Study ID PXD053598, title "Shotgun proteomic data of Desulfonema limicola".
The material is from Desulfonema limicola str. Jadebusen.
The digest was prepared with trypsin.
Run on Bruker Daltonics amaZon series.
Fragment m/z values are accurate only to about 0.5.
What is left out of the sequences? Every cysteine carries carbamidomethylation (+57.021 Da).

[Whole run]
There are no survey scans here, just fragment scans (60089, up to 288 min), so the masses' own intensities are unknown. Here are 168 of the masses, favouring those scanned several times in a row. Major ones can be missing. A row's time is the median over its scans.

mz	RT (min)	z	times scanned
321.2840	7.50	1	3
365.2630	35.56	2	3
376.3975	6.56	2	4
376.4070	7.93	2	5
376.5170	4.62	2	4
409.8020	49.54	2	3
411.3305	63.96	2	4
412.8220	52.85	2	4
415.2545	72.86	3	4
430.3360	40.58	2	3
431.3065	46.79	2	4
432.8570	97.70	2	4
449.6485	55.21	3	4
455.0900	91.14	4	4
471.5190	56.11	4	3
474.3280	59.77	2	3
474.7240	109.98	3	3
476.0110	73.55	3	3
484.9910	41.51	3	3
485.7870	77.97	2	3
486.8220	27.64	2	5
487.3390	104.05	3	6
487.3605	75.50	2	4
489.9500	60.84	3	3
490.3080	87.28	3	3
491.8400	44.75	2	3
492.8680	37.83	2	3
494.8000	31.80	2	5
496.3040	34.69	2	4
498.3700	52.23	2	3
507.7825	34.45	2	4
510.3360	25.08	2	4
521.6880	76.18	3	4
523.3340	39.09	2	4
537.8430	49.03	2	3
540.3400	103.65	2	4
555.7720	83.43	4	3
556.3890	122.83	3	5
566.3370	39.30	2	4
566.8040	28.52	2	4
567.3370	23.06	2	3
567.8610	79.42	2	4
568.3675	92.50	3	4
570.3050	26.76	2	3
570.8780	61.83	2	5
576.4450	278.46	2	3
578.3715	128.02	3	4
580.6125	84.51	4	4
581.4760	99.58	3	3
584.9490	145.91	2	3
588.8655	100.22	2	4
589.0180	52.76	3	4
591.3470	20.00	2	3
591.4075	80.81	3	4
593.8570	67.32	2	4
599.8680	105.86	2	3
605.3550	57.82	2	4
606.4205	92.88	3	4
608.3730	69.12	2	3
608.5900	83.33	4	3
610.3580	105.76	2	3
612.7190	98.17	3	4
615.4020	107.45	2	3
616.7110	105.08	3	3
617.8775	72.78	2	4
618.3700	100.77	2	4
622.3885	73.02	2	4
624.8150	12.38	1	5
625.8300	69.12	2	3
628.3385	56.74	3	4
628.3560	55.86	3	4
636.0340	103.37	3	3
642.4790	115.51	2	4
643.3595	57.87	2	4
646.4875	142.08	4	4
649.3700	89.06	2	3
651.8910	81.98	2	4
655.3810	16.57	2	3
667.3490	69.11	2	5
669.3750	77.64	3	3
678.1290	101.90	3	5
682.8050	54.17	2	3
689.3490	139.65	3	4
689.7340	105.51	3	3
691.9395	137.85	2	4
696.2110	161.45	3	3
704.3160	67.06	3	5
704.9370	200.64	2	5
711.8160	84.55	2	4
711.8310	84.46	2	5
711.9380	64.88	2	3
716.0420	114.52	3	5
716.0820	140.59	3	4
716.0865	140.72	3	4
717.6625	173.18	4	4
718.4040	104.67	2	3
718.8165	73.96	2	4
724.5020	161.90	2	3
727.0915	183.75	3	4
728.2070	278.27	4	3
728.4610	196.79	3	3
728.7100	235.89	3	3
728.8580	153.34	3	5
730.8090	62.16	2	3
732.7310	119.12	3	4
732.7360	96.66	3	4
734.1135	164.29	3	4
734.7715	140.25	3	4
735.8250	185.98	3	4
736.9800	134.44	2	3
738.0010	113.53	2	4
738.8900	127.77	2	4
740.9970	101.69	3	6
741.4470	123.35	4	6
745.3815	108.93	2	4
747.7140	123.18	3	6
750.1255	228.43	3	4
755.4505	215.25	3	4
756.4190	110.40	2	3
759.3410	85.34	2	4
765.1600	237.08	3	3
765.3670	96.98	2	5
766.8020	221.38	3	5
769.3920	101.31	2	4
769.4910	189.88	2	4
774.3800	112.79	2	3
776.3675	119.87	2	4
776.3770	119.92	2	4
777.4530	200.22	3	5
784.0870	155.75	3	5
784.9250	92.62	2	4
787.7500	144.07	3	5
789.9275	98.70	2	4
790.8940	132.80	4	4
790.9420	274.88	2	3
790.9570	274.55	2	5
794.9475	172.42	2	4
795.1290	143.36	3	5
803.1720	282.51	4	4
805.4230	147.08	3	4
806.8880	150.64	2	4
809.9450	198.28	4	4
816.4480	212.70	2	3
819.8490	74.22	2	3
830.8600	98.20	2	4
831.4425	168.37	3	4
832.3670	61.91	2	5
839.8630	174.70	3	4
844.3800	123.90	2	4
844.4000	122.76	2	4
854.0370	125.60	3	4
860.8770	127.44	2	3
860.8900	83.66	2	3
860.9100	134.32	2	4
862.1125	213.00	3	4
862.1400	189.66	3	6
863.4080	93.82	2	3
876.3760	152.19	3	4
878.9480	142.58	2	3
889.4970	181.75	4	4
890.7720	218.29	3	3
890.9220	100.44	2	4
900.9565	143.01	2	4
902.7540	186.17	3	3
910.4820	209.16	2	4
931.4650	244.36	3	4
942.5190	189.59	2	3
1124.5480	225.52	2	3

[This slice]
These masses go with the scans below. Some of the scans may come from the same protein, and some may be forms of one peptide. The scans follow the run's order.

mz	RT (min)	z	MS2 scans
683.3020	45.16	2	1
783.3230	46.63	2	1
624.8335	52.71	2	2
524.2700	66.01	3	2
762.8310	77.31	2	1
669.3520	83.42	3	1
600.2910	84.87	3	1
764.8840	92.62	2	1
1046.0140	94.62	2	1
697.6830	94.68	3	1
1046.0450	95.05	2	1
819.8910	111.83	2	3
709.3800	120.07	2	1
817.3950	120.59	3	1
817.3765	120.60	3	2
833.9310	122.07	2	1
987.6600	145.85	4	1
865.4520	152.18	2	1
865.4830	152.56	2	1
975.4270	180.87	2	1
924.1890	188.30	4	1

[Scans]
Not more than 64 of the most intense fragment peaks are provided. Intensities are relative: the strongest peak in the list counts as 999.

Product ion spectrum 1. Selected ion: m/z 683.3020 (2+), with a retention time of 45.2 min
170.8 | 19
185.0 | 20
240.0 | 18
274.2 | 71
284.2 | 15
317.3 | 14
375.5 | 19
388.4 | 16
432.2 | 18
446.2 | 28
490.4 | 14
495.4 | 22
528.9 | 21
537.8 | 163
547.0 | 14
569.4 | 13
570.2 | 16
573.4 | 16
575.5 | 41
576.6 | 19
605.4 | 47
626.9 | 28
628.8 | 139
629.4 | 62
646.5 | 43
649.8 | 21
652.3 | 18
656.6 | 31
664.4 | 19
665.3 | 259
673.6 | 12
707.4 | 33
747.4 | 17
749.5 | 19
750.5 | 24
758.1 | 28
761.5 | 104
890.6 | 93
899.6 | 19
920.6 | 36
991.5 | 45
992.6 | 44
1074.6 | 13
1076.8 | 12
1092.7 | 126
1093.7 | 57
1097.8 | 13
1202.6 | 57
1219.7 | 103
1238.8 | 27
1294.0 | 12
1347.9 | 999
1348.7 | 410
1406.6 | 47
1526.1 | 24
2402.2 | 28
Fragment assignments:
* 317.3 = y3 +GIK
* 575.5 = y5 +EE
* 646.5 = y6 +A
* 761.5 = y7 +D
* 890.6 = y8 +E
* 991.5 = y9 +T
* 1092.7 = y10 +T
* 626.9 = y11(2+) +C
* 274.2 = b2 +LC
* 605.4 = b5 +TTE
* 920.6 = b8 +DAE
* 1219.7 = b11 +EGI
* 629.4 = y6-NH3
* 1074.6 = y10-H2O
* 537.8 = y10-H2O(2+)
* 1202.6 = b11-NH3
* 576.6 = y5+i
* 1093.7 = y10+i
Plausible peptides:
1. LCTTEDAEEGIK [0.99]
Source protein: Enoyl-CoA hydratase domain-containing protein 3, mitochondrial (dnl_52160, A0A975BCG7)

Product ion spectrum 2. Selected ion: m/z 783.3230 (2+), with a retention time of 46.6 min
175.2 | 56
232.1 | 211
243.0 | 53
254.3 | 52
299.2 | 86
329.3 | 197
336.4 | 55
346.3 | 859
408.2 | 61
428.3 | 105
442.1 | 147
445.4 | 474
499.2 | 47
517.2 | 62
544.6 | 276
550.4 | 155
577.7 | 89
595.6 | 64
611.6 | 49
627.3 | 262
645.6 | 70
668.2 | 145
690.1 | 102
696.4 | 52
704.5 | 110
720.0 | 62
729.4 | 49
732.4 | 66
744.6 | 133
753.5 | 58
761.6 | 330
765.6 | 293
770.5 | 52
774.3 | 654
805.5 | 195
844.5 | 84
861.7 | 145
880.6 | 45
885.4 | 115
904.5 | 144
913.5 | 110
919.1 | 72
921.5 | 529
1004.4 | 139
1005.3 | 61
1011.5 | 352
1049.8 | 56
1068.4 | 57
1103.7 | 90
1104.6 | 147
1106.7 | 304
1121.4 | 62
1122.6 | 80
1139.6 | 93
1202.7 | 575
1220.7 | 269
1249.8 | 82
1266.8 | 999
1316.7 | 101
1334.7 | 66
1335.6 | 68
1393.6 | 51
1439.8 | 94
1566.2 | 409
Fragment assignments:
* 175.2 = y1 +R
* 346.3 = y3 +NG
* 445.4 = y4 +V
* 544.6 = y5 +V
* 704.5 = y6 +C
* 761.6 = y7 +G
* 921.5 = y8 +C
* 1049.8 = y9 +Q
* 1106.7 = y10 +G
* 1266.8 = y11 +C
* 645.6 = b6
* 805.5 = b7 +C
* 1121.4 = b10 +GCV
* 1220.7 = b11 +V
* 1334.7 = b12 +N
* 329.3 = y3-NH3
* 428.3 = y4-NH3
* 744.6 = y7-NH3
* 904.5 = y8-NH3
* 499.2 = b5-H2O
* 627.3 = b6-H2O
* 844.5 = b8-H2O
* 1103.7 = b10-H2O
* 1104.6 = b10-NH3
* 1202.7 = b11-H2O
* 1316.7 = b12-H2O
* 774.3 = precursor-H2O(2+)
* 1335.6 = b12+i
Plausible peptides:
1. EGICGQCGCVVNGR [0.99]
Source protein: Succinate dehydrogenase and fumarate reductase iron-sulfur protein (sdhB, A0A975B7D5)

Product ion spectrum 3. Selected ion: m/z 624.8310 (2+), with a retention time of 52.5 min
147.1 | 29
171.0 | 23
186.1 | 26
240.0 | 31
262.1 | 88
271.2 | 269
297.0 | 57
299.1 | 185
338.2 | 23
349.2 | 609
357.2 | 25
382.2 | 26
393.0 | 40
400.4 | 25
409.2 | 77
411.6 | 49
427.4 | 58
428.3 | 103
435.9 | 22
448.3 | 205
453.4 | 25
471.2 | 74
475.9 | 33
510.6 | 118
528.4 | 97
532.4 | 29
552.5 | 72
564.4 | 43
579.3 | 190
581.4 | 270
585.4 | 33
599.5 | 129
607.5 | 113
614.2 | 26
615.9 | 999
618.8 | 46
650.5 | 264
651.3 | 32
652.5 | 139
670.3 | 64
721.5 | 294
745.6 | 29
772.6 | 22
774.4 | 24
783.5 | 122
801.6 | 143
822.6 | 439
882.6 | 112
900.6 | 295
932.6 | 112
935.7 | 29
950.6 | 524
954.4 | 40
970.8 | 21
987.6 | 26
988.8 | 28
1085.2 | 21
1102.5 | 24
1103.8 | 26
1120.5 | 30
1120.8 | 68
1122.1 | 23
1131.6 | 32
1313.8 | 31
Fragment assignments:
* 147.1 = y1 +K
* 262.1 = y2 +D
* 349.2 = y3 +S
* 448.3 = y4 +V
* 579.3 = y5 +M
* 650.5 = y6 +A
* 721.5 = y7 +A
* 822.6 = y8 +T
* 950.6 = y9 +Q
* 475.9 = y9(2+)
* 532.4 = y10(2+) +I
* 1120.8 = y11 +G
* 186.1 = b3 +GAG
* 299.1 = b4 +I
* 427.4 = b5 +Q
* 528.4 = b6 +T
* 599.5 = b7 +A
* 670.3 = b8 +A
* 801.6 = b9 +M
* 900.6 = b10 +V
* 987.6 = b11 +S
* 932.6 = y9-H2O
* 510.6 = b6-H2O
* 581.4 = b7-H2O
* 652.5 = b8-H2O
* 783.5 = b9-H2O
* 882.6 = b10-H2O
* 271.2 = a4
* 615.9 = precursor-H2O(2+)
* 651.3 = y6+i
Plausible peptides:
1. GAGIQTAAMVSDK [0.99]
Source protein: Dinitrogenase iron-molybdenum cofactor domain-containing protein (dnl_53040, A0A975GJC6)

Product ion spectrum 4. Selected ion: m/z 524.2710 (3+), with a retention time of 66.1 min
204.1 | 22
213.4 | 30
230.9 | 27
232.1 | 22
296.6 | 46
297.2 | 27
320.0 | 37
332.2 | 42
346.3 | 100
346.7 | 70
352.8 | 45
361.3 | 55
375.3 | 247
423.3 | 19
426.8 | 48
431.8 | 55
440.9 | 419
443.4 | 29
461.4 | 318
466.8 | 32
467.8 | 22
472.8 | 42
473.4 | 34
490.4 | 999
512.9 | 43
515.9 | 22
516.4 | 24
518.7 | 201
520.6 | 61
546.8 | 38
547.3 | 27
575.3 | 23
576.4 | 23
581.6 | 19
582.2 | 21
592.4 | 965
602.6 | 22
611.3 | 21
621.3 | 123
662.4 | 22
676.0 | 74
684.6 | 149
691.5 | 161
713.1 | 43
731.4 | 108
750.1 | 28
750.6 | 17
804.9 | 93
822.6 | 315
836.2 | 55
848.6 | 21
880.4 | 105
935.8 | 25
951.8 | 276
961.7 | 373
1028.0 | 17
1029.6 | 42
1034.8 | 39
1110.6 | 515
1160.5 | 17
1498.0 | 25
Fragment assignments:
* 346.3 = y3 +QAK
* 822.6 = y7
* 1110.6 = y10 +NSS
* 461.4 = b4
* 575.3 = b5 +N
* 662.4 = b6 +S
* 375.3 = b7(2+) +S
* 431.8 = b8(2+) +L
* 713.1 = b13(2+)
* 621.3 = y5-NH3
* 691.5 = y6-H2O
* 546.8 = y10-H2O(2+)
* 443.4 = b4-H2O
* 731.4 = b7-H2O
* 518.7 = precursor-H2O(3+)
Plausible peptides:
1. AEFLNSSLAYEQAK [0.65]
Source protein: DNA helicase RecQ (recQ, A0A975GIT2), if the peptide is right

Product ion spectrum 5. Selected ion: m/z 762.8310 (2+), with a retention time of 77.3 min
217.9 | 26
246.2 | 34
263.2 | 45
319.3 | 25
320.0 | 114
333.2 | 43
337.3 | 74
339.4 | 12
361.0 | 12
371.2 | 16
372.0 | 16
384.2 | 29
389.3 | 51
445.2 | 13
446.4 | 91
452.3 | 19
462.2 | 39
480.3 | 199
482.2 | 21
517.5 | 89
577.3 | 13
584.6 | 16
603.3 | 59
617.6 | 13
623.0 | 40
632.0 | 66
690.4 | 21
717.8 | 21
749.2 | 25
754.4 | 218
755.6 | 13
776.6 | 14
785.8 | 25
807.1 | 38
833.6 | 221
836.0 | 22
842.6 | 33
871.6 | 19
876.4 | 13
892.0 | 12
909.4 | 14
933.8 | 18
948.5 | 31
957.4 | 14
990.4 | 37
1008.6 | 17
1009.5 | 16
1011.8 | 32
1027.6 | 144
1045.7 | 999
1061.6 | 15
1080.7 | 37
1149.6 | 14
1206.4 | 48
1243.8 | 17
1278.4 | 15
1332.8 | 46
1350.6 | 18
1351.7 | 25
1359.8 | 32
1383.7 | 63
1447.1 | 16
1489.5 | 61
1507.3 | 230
Fragment assignments:
* 446.4 = y4
* 517.5 = y5 +A
* 833.6 = y8 +GCV
* 948.5 = y9 +N(+0.98)
* 1045.7 = y10 +P
* 603.3 = y11(2+) +C
* 632.0 = y12(2+) +G
* 263.2 = b2 +FD
* 320.0 = b3 +G
* 480.3 = b4 +C
* 749.2 = b7 +PN(+0.98)G
* 909.4 = b8 +C
* 1350.6 = b13
* 1027.6 = y10-H2O
* 623.0 = y12-H2O(2+)
* 1359.8 = y13-H2O
* 462.2 = b4-H2O
* 990.4 = b9-H2O
Plausible peptides:
1. FDGCPN(+0.98)GCVASIAR [0.99]
Source protein: Sulfite reductase, dissimilatory-type, subunit alpha (dsrA, A0A975GFS2)

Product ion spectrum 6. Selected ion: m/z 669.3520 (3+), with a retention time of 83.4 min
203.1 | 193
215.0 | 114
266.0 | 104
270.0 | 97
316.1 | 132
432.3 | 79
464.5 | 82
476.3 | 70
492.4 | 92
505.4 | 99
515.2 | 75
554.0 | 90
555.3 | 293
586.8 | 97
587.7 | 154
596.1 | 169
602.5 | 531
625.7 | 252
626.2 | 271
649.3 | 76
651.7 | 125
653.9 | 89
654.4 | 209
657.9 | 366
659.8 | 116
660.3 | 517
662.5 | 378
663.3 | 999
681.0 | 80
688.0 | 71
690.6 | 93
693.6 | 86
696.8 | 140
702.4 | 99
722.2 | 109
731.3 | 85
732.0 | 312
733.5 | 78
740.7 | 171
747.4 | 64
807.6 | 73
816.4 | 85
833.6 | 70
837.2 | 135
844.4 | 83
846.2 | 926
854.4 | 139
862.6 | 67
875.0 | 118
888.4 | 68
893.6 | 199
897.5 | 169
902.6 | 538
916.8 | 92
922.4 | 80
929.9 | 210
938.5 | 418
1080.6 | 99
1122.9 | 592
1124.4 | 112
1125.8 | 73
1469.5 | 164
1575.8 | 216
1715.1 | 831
Fragment assignments:
* 1575.8 = y16
* 846.2 = y17(2+) +D
* 902.6 = y18(2+) +I
* 602.5 = y18(3+)
* 938.5 = y19(2+) +A
* 625.7 = y19(3+)
* 203.1 = b2 +MA
* 316.1 = b3 +I
* 660.3 = b6 +DND
* 505.4 = b9(2+) +VHI
* 662.5 = b13(2+)
* 833.6 = b17(2+)
* 266.0 = y2-H2O
* 893.6 = y18-H2O(2+)
* 696.8 = b14-H2O(2+)
* 596.1 = y6 or y18-H2O(3+)
* 731.3 = y15(2+) or a7
* 663.3 = precursor-H2O(3+)
Plausible peptides:
1. MAIDNDVHIVGASSLAAGHK [0.99]
Source protein: methylmalonyl-CoA mutase (sbm, A0A975B5Y2)

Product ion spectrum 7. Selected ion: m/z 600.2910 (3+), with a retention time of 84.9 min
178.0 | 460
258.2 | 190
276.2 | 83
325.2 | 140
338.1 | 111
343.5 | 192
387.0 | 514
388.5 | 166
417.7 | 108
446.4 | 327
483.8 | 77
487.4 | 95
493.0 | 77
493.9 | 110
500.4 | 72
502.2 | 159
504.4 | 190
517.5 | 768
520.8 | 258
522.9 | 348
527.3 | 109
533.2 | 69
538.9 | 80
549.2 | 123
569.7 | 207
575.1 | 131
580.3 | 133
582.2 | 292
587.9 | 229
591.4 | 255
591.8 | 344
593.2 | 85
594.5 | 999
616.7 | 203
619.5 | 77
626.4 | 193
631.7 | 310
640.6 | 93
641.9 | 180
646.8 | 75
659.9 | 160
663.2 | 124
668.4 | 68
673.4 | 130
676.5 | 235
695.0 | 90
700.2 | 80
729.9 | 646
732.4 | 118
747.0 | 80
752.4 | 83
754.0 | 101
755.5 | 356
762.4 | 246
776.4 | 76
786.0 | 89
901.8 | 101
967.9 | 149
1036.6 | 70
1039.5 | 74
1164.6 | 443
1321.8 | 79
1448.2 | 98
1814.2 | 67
Relative to scan 5, the neutral mass is about 274.20 Da heavier. The peaks in common include scan 5's y4, y5 and y12(2+).
Fragment assignments:
* 446.4 = y4
* 517.5 = y5 +A
* 616.7 = y6 +V
* 776.4 = y7 +C
* 417.7 = y8(2+) +G
* 522.9 = y10(2+) +PN
* 631.7 = y12(2+) +GC
* 762.4 = y14(2+) +FD
* 276.2 = b2 +FK
* 755.5 = b6
* 483.8 = b8(2+) +PN
* 641.9 = b11(2+) +GCV
* 500.4 = y5-NH3
* 258.2 = b2-H2O
* 668.4 = b12-H2O(2+)
* 594.5 = precursor-H2O(3+)
Plausible peptides:
1. FKFDGCPNGCVASIAR [0.99]
Source protein: Sulfite reductase, dissimilatory-type, subunit alpha (dsrA, A0A975GFS2)

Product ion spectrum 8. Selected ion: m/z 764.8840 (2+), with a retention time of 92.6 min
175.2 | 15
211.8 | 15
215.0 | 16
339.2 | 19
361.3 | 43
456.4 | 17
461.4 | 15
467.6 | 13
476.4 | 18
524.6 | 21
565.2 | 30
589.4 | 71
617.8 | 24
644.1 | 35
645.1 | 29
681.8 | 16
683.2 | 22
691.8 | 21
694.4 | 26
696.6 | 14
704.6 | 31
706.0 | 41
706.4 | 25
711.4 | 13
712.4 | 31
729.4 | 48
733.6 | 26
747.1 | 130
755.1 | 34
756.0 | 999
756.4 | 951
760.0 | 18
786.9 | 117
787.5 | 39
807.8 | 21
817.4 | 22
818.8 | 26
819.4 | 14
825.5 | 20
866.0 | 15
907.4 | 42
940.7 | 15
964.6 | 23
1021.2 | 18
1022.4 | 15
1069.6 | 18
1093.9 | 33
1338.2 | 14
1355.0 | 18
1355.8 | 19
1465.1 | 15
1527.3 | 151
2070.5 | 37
Fragment assignments:
* 175.2 = y1 +R
* 361.3 = y3 +AD
* 589.4 = y5 +LD
* 704.6 = y6 +D
* 817.4 = y7 +L
* 964.6 = y8 +F
* 644.1 = y11(2+) +NHA
* 712.4 = b6
* 825.5 = b7 +L
* 694.4 = b6-H2O
* 756.0 = precursor-H2O(2+)
Plausible peptides:
1. ELNHAFLDLDADR [0.99]
Source protein: Enoyl-CoA hydratase domain-containing protein 3, mitochondrial (dnl_52160, A0A975BCG7)

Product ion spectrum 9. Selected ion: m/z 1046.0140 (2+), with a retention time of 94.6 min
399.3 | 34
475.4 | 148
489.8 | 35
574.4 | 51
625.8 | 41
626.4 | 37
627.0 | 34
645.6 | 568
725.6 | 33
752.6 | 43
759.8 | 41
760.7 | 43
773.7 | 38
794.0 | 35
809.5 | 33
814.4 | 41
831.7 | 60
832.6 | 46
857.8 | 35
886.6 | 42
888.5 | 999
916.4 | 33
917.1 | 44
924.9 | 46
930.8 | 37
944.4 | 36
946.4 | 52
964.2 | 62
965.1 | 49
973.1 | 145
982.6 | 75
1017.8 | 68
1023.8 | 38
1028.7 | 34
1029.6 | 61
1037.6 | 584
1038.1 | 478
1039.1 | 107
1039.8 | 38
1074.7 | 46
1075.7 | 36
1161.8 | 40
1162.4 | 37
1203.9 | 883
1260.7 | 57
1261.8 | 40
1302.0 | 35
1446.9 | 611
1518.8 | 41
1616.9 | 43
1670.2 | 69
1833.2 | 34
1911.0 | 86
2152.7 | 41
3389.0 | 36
Fragment assignments:
* 475.4 = y4
* 574.4 = y5 +V
* 645.6 = y6 +A
* 760.7 = y7 +D
* 831.7 = y8 +A
* 930.8 = y9 +V
* 1203.9 = y12 +SVS
* 399.3 = b4
* 773.7 = b7 +PNY
* 888.5 = b8 +D
* 1074.7 = b10 +SV
* 1161.8 = b11 +S
* 1260.7 = b12 +V
* 1446.9 = b14 +AD
* 1616.9 = b16 +AV
* 973.1 = b19(2+) +SQL
* 814.4 = y8-NH3
* 1075.7 = b10+i
* 1261.8 = b12+i
Plausible peptides:
1. GGQRPNYDSVSVADAVSQLK [0.99]
Source protein: Phospho-2-dehydro-3-deoxyheptonate aldolase (aroF3, A0A975BA40)

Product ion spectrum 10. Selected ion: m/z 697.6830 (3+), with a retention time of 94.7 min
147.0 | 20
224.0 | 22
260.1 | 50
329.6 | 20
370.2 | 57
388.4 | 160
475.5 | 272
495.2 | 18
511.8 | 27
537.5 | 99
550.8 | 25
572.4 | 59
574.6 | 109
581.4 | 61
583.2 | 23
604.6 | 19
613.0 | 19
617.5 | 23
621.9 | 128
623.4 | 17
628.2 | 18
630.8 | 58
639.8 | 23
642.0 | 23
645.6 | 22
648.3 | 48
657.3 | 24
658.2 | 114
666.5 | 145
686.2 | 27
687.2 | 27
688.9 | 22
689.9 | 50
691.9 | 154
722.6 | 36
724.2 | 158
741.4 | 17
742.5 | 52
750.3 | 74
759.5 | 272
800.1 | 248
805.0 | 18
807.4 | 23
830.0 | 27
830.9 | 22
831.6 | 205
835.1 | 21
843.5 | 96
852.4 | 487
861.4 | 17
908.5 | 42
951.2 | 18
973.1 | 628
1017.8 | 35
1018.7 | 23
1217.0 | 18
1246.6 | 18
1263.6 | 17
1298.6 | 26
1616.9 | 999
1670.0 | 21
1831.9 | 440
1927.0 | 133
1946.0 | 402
Same neutral mass as scan 9, at another charge and at about the same time. The peaks in common include scan 9's b16, b19(2+), y4, y5, y6 and y8.
Fragment assignments:
* 388.4 = y3 +QLK
* 475.5 = y4 +S
* 574.6 = y5 +V
* 645.6 = y6 +A
* 831.6 = y8 +AD
* 581.4 = b11(2+)
* 630.8 = b12(2+) +V
* 666.5 = b13(2+) +A
* 724.2 = b14(2+) +D
* 759.5 = b15(2+) +A
* 1616.9 = b16 +V
* 852.4 = b17(2+) +S
* 1831.9 = b18 +Q
* 973.1 = b19(2+) +L
* 742.5 = y7-H2O
* 572.4 = b11-H2O(2+)
* 621.9 = b12-H2O(2+)
* 657.3 = b13-H2O(2+)
* 658.2 = b13-NH3(2+)
* 800.1 = b16-H2O(2+)
* 843.5 = b17-H2O(2+)
* 1927.0 = b19-H2O
* 691.9 = precursor-H2O(3+)
Plausible peptides:
1. GGQRPNYDSVSVADAVSQLK [0.99]
Source protein: Phospho-2-dehydro-3-deoxyheptonate aldolase (aroF3, A0A975BA40)

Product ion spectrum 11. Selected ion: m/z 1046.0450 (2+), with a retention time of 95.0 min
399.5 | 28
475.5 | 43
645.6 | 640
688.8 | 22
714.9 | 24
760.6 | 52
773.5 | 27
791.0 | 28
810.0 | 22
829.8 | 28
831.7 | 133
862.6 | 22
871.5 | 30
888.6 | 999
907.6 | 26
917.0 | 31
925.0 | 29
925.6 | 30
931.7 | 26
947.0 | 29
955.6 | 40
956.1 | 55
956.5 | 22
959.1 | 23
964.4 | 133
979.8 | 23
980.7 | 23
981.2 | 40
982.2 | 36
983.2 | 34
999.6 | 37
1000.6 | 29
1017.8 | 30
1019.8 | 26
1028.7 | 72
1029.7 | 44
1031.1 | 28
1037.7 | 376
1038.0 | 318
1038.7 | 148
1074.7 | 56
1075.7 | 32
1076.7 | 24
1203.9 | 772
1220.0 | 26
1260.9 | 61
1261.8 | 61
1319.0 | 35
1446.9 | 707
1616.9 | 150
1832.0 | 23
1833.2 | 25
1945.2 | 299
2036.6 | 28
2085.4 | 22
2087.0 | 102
Same neutral mass as scan 10, at another charge and at about the same time. Recurring here: that scan's b16, b18, y4, y6 and y8.
Fragment assignments:
* 475.5 = y4
* 645.6 = y6 +AV
* 760.6 = y7 +D
* 831.7 = y8 +A
* 1203.9 = y12
* 1319.0 = y13 +D
* 399.5 = b4
* 773.5 = b7 +PNY
* 888.6 = b8 +D
* 1074.7 = b10 +SV
* 1260.9 = b12 +SV
* 1446.9 = b14 +AD
* 1616.9 = b16 +AV
* 1832.0 = b18 +SQ
* 1945.2 = b19 +L
* 871.5 = b8-NH3
* 964.4 = b19-H2O(2+)
* 1075.7 = b10+i
Plausible peptides:
1. GGQRPNYDSVSVADAVSQLK [0.99]
Source protein: Phospho-2-dehydro-3-deoxyheptonate aldolase (aroF3, A0A975BA40)

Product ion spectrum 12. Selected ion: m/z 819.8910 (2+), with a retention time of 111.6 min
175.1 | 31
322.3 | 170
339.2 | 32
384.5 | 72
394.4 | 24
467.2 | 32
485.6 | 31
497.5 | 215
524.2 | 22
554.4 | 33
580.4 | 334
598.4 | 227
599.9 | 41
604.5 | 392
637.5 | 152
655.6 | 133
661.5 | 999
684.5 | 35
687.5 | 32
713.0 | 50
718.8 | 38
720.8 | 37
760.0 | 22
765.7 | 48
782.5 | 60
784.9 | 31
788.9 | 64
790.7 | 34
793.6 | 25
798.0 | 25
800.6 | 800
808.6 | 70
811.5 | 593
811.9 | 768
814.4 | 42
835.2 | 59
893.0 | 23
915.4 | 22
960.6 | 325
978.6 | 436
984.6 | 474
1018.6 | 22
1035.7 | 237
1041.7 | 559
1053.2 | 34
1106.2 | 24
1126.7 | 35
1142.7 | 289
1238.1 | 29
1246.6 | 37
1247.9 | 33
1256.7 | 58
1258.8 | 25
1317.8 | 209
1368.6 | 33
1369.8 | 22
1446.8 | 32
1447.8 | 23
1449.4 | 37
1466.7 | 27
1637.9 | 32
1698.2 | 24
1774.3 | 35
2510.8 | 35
Fragment assignments:
* 322.3 = y2 +FR
* 604.5 = y5 +PNA
* 661.5 = y6 +G
* 984.6 = y8 +YC
* 1041.7 = y9 +G
* 1142.7 = y10 +T
* 384.5 = b5
* 497.5 = b6 +L
* 598.4 = b7 +T
* 655.6 = b8 +G
* 978.6 = b10 +YC
* 1035.7 = b11 +G
* 1246.6 = b13 +PN
* 1317.8 = b14 +A
* 580.4 = b7-H2O
* 637.5 = b8-H2O
* 800.6 = b9-H2O
* 960.6 = b10-H2O
* 1018.6 = b11-NH3
* 1446.8 = b15-H2O
Plausible peptides:
1. GAAALLTGYCGPNAFR [0.99]
Source protein: Dinitrogenase iron-molybdenum cofactor domain-containing protein (dnl_53040, A0A975GJC6)

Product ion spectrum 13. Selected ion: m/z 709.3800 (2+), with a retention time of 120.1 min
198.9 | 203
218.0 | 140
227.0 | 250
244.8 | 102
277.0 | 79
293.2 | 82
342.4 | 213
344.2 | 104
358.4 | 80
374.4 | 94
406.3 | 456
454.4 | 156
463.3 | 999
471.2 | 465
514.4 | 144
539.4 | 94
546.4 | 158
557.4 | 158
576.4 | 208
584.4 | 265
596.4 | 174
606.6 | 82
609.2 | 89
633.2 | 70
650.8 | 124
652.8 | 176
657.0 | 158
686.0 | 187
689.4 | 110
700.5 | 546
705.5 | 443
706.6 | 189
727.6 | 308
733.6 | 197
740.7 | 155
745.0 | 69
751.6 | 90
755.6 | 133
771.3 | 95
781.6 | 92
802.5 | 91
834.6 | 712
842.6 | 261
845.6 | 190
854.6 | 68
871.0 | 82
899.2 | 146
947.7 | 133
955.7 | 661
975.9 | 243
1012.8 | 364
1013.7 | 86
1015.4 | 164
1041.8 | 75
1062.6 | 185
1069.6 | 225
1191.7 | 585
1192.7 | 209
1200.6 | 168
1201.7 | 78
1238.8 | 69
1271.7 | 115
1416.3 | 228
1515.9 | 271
Fragment assignments:
* 218.0 = y2 +AK
* 406.3 = y4 +GM
* 463.3 = y5 +G
* 576.4 = y6 +L
* 705.5 = y7 +E
* 834.6 = y8 +E
* 947.7 = y9 +I
* 1191.7 = y11 +DE
* 596.4 = y11(2+)
* 342.4 = b3 +IID
* 471.2 = b4 +E
* 584.4 = b5 +I
* 842.6 = b7 +EE
* 955.7 = b8 +L
* 1012.8 = b9 +G
* 1069.6 = b10 +G
* 1200.6 = b11 +M
* 1271.7 = b12 +A
* 1041.8 = a10
* 700.5 = precursor-H2O(2+)
* 706.6 = y7+i
* 1013.7 = b9+i
* 1192.7 = y11+i
* 1201.7 = b11+i
Plausible peptides:
1. IIDEIEELGGMAK [0.99]
Source protein: methylmalonyl-CoA mutase (sbm, A0A975B5Y2)

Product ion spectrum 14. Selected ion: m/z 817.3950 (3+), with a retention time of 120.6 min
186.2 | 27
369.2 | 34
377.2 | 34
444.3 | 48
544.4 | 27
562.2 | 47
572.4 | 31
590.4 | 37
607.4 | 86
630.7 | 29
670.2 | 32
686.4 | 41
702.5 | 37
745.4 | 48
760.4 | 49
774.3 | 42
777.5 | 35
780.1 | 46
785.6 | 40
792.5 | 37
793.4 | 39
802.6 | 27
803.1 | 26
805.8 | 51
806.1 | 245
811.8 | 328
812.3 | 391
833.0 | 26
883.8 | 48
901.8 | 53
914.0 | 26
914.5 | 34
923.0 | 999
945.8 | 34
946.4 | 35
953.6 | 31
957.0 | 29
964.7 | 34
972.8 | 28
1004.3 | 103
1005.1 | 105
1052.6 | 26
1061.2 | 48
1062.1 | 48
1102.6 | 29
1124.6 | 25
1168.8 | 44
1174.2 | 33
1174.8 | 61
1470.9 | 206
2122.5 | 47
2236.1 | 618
Fragment assignments:
* 572.4 = y10(2+)
* 1470.9 = y13 +VID
* 792.5 = y14(2+) +I
* 1004.3 = y17(2+) +YPY
* 1061.2 = y18(2+) +N
* 2236.1 = y19 +D
* 780.1 = y20(3+) +T
* 444.3 = b4
* 607.4 = b5 +Y
* 590.4 = b5-NH3
* 1174.8 = b10-H2O
* 802.6 = b14-H2O(2+)
Plausible peptides:
1. LTDNYPYIVIDNEAGMEHISR [0.90]
Source protein: Cobyrinic acid ac-diamide synthase (dnl_18290, A0A975GFQ4)

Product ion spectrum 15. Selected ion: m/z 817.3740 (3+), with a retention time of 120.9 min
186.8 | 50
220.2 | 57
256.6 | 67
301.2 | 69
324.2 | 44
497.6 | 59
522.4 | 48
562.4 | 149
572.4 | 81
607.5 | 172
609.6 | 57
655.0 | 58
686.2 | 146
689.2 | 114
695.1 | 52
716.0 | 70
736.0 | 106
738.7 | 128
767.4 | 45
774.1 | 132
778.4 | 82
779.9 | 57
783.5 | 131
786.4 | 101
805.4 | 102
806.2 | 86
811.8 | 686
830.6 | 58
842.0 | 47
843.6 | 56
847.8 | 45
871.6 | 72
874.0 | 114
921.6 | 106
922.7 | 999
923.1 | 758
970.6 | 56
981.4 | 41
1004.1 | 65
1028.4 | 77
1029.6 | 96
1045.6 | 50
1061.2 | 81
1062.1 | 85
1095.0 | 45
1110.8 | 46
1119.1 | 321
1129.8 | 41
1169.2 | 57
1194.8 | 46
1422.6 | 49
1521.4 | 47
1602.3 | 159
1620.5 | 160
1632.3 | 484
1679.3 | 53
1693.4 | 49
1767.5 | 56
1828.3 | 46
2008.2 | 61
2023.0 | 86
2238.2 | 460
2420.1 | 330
Same precursor as scan 14 and at about the same time. Shared peaks include scan 14's b5, y10(2+), y17(2+), y18(2+) and y20(3+).
Fragment assignments:
* 256.6 = y4(2+)
* 572.4 = y10(2+)
* 736.0 = y13(2+) +VID
* 874.0 = y15(2+) +YI
* 922.7 = y16(2+) +P
* 1004.1 = y17(2+) +Y
* 1061.2 = y18(2+) +N
* 1169.2 = y20(2+) +TD
* 779.9 = y20(3+)
* 607.5 = b5
* 1095.0 = b19(2+)
* 783.5 = y14-H2O(2+)
* 686.2 = y12(2+) or b6-H2O
* 774.1 = y20-H2O(3+) or y20-NH3(3+)
* 1029.6 = y9 or b18-H2O(2+)
Plausible peptides:
1. LTDNYPYIVIDNEAGMEHISR [0.99]
Source protein: Cobyrinic acid ac-diamide synthase (dnl_18290, A0A975GFQ4)

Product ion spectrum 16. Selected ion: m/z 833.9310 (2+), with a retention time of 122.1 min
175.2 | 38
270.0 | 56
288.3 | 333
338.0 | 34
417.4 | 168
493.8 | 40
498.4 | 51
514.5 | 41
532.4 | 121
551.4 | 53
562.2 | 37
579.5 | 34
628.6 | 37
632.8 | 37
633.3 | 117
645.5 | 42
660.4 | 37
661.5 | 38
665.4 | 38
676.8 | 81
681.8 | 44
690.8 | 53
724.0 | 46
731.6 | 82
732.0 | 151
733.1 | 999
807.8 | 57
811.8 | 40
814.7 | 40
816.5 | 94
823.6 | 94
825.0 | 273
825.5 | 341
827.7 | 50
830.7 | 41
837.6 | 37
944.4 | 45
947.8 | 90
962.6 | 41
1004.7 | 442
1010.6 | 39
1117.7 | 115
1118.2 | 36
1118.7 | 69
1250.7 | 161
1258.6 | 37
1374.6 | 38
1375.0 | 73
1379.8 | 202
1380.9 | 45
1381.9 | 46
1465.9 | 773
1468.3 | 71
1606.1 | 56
Fragment assignments:
* 417.4 = y3 +EIR
* 660.4 = y5 +KD
* 947.8 = y7 +TW
* 1004.7 = y8 +G
* 1117.7 = y9 +I
* 633.3 = y10(2+) +F
* 676.8 = y11(2+) +S
* 733.1 = y12(2+) +L
* 1250.7 = b11
* 1379.8 = b12 +E
* 514.5 = y4-H2O
* 493.8 = y8-H2O(2+)
* 724.0 = y12-H2O(2+)
* 645.5 = b6-H2O
* 288.3 = y2 or a3
* 532.4 = y4 or b5-H2O
* 825.0 = precursor-H2O(2+)
* 1380.9 = b12+i
Plausible peptides:
1. SDLSFIGTWKDEIR [0.99]
Source protein: Sulfite reductase, dissimilatory-type, subunit alpha (dsrA, A0A975GFS2)

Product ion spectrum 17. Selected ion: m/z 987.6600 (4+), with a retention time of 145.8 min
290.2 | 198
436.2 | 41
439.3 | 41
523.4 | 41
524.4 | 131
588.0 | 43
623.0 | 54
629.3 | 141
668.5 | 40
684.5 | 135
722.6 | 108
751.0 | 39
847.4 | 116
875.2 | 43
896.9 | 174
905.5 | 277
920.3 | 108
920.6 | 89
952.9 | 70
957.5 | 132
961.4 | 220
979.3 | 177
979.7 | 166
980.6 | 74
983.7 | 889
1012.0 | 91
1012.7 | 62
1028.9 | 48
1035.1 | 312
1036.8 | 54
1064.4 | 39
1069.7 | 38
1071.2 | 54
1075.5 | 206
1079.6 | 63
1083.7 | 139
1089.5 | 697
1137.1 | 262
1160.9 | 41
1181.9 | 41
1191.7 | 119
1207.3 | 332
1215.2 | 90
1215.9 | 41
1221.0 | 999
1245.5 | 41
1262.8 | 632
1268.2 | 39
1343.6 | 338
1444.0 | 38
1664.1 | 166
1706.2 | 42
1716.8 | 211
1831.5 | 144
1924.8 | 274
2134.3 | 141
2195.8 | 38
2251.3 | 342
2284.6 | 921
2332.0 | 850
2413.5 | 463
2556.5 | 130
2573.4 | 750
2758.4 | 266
Fragment assignments:
* 722.6 = y6
* 1664.1 = y13
* 961.4 = y15(2+) +QE
* 1012.0 = y16(2+) +T
* 2413.5 = y19 +YDL
* 1207.3 = y19(2+)
* 2573.4 = y20 +C
* 1343.6 = y21(2+) +L
* 290.2 = b2 +CE
* 524.4 = b4 +YA
* 684.5 = b5 +C
* 847.4 = b6 +Y
* 1191.7 = b9 +DTQ
* 1262.8 = b10 +A
* 1268.2 = b30(3+)
* 2556.5 = y20-NH3
* 1028.9 = y25-H2O(3+)
* 1245.5 = b10-NH3
* 1069.7 = b17-H2O(2+)
* 1215.9 = b19-H2O(2+)
Plausible peptides:
1. CEYACYDTQALCYDLTQEYQDELHRPAFPYK [0.99]
Source protein: Sulfite reductase, dissimilatory-type, subunit alpha (dsrA, A0A975GFS2)

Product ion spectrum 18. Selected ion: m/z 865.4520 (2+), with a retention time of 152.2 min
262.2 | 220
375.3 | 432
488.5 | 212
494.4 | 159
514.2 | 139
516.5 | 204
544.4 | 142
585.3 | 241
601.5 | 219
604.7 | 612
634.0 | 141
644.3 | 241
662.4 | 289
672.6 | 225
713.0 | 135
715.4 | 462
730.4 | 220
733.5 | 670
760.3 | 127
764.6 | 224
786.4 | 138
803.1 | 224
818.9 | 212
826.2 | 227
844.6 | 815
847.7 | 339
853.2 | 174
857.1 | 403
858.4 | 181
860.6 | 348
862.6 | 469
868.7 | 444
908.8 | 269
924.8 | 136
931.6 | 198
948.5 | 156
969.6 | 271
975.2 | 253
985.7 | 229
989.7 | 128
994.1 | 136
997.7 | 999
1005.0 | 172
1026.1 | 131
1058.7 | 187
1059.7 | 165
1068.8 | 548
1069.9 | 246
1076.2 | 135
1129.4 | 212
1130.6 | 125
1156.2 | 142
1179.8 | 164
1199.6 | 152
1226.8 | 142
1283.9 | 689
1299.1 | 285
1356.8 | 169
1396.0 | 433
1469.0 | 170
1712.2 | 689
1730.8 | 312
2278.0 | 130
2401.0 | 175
Fragment assignments:
* 262.2 = y2 +SR
* 375.3 = y3 +L
* 488.5 = y4 +I
* 601.5 = y5 +L
* 672.6 = y6 +A
* 868.7 = y8 +PV
* 997.7 = y9 +E
* 1068.8 = y10 +A
* 1283.9 = y12 +SQ
* 764.6 = y14(2+) +ML
* 662.4 = b6
* 733.5 = b7 +A
* 862.6 = b8 +E
* 1058.7 = b10 +PV
* 1469.0 = b14
* 1179.8 = y11-NH3
* 516.5 = b5-H2O
* 644.3 = b6-H2O
* 715.4 = b7-H2O
* 844.6 = b8-H2O
* 931.6 = a9
* 1069.9 = y10+i
Plausible peptides:
1. MAMLSQAEPVALILSR [0.99]
Source protein: Transketolase (tkt, A0A975BEH1)

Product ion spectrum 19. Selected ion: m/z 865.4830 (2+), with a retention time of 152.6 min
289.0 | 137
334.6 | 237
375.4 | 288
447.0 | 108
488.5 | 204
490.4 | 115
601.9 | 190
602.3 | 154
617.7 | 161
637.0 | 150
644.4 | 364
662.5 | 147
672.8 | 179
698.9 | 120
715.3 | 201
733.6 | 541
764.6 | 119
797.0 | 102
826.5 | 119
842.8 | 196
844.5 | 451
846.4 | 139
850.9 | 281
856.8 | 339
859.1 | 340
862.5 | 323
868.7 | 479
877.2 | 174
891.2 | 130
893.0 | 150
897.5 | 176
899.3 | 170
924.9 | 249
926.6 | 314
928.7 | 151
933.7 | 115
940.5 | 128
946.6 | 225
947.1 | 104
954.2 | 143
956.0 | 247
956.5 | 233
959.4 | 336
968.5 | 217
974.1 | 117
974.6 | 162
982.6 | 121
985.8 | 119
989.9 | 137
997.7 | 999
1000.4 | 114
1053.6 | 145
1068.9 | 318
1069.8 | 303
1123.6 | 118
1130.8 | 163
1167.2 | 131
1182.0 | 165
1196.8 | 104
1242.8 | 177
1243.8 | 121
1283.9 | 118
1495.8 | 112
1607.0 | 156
The same precursor as scan 18 and at about the same time. The peaks in common include scan 18's y3, y4, y6, y8, y9, y10, y12 and y14(2+).
Fragment assignments:
* 375.4 = y3 +LSR
* 488.5 = y4 +I
* 672.8 = y6 +AL
* 868.7 = y8 +PV
* 997.7 = y9 +E
* 1068.9 = y10 +A
* 1196.8 = y11 +Q
* 1283.9 = y12 +S
* 764.6 = y14(2+) +ML
* 662.5 = b6
* 733.6 = b7 +A
* 862.5 = b8 +E
* 959.4 = b9 +P
* 1242.8 = b12 +VAL
* 644.4 = b6-H2O
* 715.3 = b7-H2O
* 844.5 = b8-H2O
* 856.8 = precursor-H2O(2+)
* 1243.8 = b12+i
Plausible peptides:
1. MAMLSQAEPVALILSR [0.99]
Source protein: Transketolase (tkt, A0A975BEH1)

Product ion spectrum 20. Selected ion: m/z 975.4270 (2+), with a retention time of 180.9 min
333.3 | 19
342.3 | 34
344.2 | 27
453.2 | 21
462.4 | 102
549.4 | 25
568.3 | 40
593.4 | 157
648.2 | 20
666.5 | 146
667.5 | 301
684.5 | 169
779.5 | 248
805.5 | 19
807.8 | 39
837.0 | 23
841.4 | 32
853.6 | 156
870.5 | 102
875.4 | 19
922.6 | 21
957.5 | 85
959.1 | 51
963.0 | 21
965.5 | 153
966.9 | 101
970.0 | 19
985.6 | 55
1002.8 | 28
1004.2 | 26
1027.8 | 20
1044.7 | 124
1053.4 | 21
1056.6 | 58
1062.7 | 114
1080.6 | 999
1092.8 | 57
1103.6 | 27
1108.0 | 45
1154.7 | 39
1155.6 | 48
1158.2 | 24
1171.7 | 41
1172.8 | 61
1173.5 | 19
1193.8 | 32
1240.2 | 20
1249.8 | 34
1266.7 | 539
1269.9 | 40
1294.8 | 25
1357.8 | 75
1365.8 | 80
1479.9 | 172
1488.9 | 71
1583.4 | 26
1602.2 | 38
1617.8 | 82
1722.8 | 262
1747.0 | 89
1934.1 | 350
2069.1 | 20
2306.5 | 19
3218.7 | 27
Fragment assignments:
* 333.3 = y3 +EGK
* 462.4 = y4 +E
* 593.4 = y5 +M
* 779.5 = y6 +W
* 965.5 = y7 +W
* 1080.6 = y8 +D
* 1266.7 = y9 +W
* 1365.8 = y10 +V
* 1479.9 = y11 +N
* 342.3 = b3 +EVI
* 684.5 = b6 +ENV
* 870.5 = b7 +W
* 985.6 = b8 +D
* 1171.7 = b9 +W
* 1357.8 = b10 +W
* 1488.9 = b11 +M
* 1617.8 = b12 +E
* 1747.0 = b13 +E
* 1062.7 = y8-H2O
* 1249.8 = y9-NH3
* 568.3 = b5-NH3
* 666.5 = b6-H2O
* 667.5 = b6-NH3
* 853.6 = b7-NH3
* 1154.7 = b9-NH3
* 966.9 = precursor-H2O(2+)
Plausible peptides:
1. EVIENVWDWWMEEGK [0.99]
Source protein: Sulfite reductase, dissimilatory-type, subunit alpha (dsrA, A0A975GFS2)

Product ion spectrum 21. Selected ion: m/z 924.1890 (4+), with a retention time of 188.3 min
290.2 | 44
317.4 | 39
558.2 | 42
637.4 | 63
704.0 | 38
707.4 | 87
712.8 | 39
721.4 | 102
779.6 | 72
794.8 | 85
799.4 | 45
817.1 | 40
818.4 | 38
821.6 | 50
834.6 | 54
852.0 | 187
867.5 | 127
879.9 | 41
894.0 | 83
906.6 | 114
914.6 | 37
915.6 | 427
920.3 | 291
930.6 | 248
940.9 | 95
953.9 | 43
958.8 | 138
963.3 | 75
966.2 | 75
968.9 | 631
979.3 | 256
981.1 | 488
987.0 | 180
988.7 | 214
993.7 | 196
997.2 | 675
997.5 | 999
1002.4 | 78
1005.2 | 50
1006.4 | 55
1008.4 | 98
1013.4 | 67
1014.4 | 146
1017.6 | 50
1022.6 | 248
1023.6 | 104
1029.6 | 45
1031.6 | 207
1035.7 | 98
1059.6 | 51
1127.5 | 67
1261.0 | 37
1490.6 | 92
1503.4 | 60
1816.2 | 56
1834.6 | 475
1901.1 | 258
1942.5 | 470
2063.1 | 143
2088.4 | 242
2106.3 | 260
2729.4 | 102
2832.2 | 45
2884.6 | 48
Fragment assignments:
* 817.1 = y13(2+)
* 867.5 = y14(2+) +T
* 1834.6 = y15 +T
* 968.9 = y16(2+) +T
* 997.2 = y17(2+) +G
* 2106.3 = y18 +I
* 966.2 = y26(3+)
* 721.4 = b15(2+)
* 794.8 = b16(2+) +F
* 879.9 = b18(2+) +IG
* 930.6 = b19(2+) +T
* 981.1 = b20(2+) +T
* 1031.6 = b21(2+) +T
* 1022.6 = b21-H2O(2+)
Plausible peptides:
1. GSGITNMHGSTGDIIFIGTTTPQLEEVFYELTHK [0.90]
Source protein: Sulfite reductase, dissimilatory-type, subunit alpha (dsrA, A0A975GFS2)

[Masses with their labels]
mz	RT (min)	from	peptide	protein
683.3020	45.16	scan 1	LCTTEDAEEGIK	Enoyl-CoA hydratase domain-containing protein 3, mitochondrial (A0A975BCG7)
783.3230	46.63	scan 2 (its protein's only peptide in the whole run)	EGICGQCGCVVNGR	sdhB (rests on one peptide)
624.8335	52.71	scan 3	GAGIQTAAMVSDK	Dinitrogenase iron-molybdenum cofactor domain-containing protein (A0A975GJC6)
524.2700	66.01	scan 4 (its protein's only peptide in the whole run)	AEFLNSSLAYEQAK (uncertain)	recQ, if the peptide is right (rests on one peptide)
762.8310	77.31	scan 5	FDGCPN(+0.98)GCVASIAR	dsrA
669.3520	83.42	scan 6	MAIDNDVHIVGASSLAAGHK	sbm
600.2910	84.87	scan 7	FKFDGCPNGCVASIAR	dsrA
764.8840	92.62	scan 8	ELNHAFLDLDADR	Enoyl-CoA hydratase domain-containing protein 3, mitochondrial (A0A975BCG7)
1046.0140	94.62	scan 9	GGQRPNYDSVSVADAVSQLK	aroF3
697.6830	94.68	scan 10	GGQRPNYDSVSVADAVSQLK	aroF3
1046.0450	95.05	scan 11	GGQRPNYDSVSVADAVSQLK	aroF3
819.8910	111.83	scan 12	GAAALLTGYCGPNAFR	Dinitrogenase iron-molybdenum cofactor domain-containing protein (A0A975GJC6)
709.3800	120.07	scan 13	IIDEIEELGGMAK	sbm
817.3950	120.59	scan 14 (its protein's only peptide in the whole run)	LTDNYPYIVIDNEAGMEHISR	Cobyrinic acid ac-diamide synthase (A0A975GFQ4) (rests on one peptide)
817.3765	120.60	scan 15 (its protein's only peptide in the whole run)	LTDNYPYIVIDNEAGMEHISR	Cobyrinic acid ac-diamide synthase (A0A975GFQ4) (rests on one peptide)
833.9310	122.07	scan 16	SDLSFIGTWKDEIR	dsrA
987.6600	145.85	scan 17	CEYACYDTQALCYDLTQEYQDELHRPAFPYK	dsrA
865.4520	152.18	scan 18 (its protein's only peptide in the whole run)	MAMLSQAEPVALILSR	tkt (rests on one peptide)
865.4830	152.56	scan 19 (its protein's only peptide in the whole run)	MAMLSQAEPVALILSR	tkt (rests on one peptide)
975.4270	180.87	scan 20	EVIENVWDWWMEEGK	dsrA
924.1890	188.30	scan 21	GSGITNMHGSTGDIIFIGTTTPQLEEVFYELTHK	dsrA

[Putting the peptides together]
- Scans 1 and 8: 2 peptides of Enoyl-CoA hydratase domain-containing protein 3, mitochondrial (dnl_52160, A0A975BCG7). These scans cover residues 36-48 and 235-246 of its 259 residues.
- Scans 3 and 12: 2 peptides of Dinitrogenase iron-molybdenum cofactor domain-containing protein (dnl_53040, A0A975GJC6). These scans cover residues 50-78 of its 119 residues.
- Scans 5, 7, 16, 17, 20 and 21: 6 peptides of Sulfite reductase, dissimilatory-type, subunit alpha (dsrA, A0A975GFS2). These scans cover residues 125-158, 182-212, 215-244 and 359-373 of its 436 residues.
- Scans 6 and 13: 2 peptides of methylmalonyl-CoA mutase (sbm, A0A975B5Y2). These scans cover residues 413-425 and 627-646 of its 711 residues.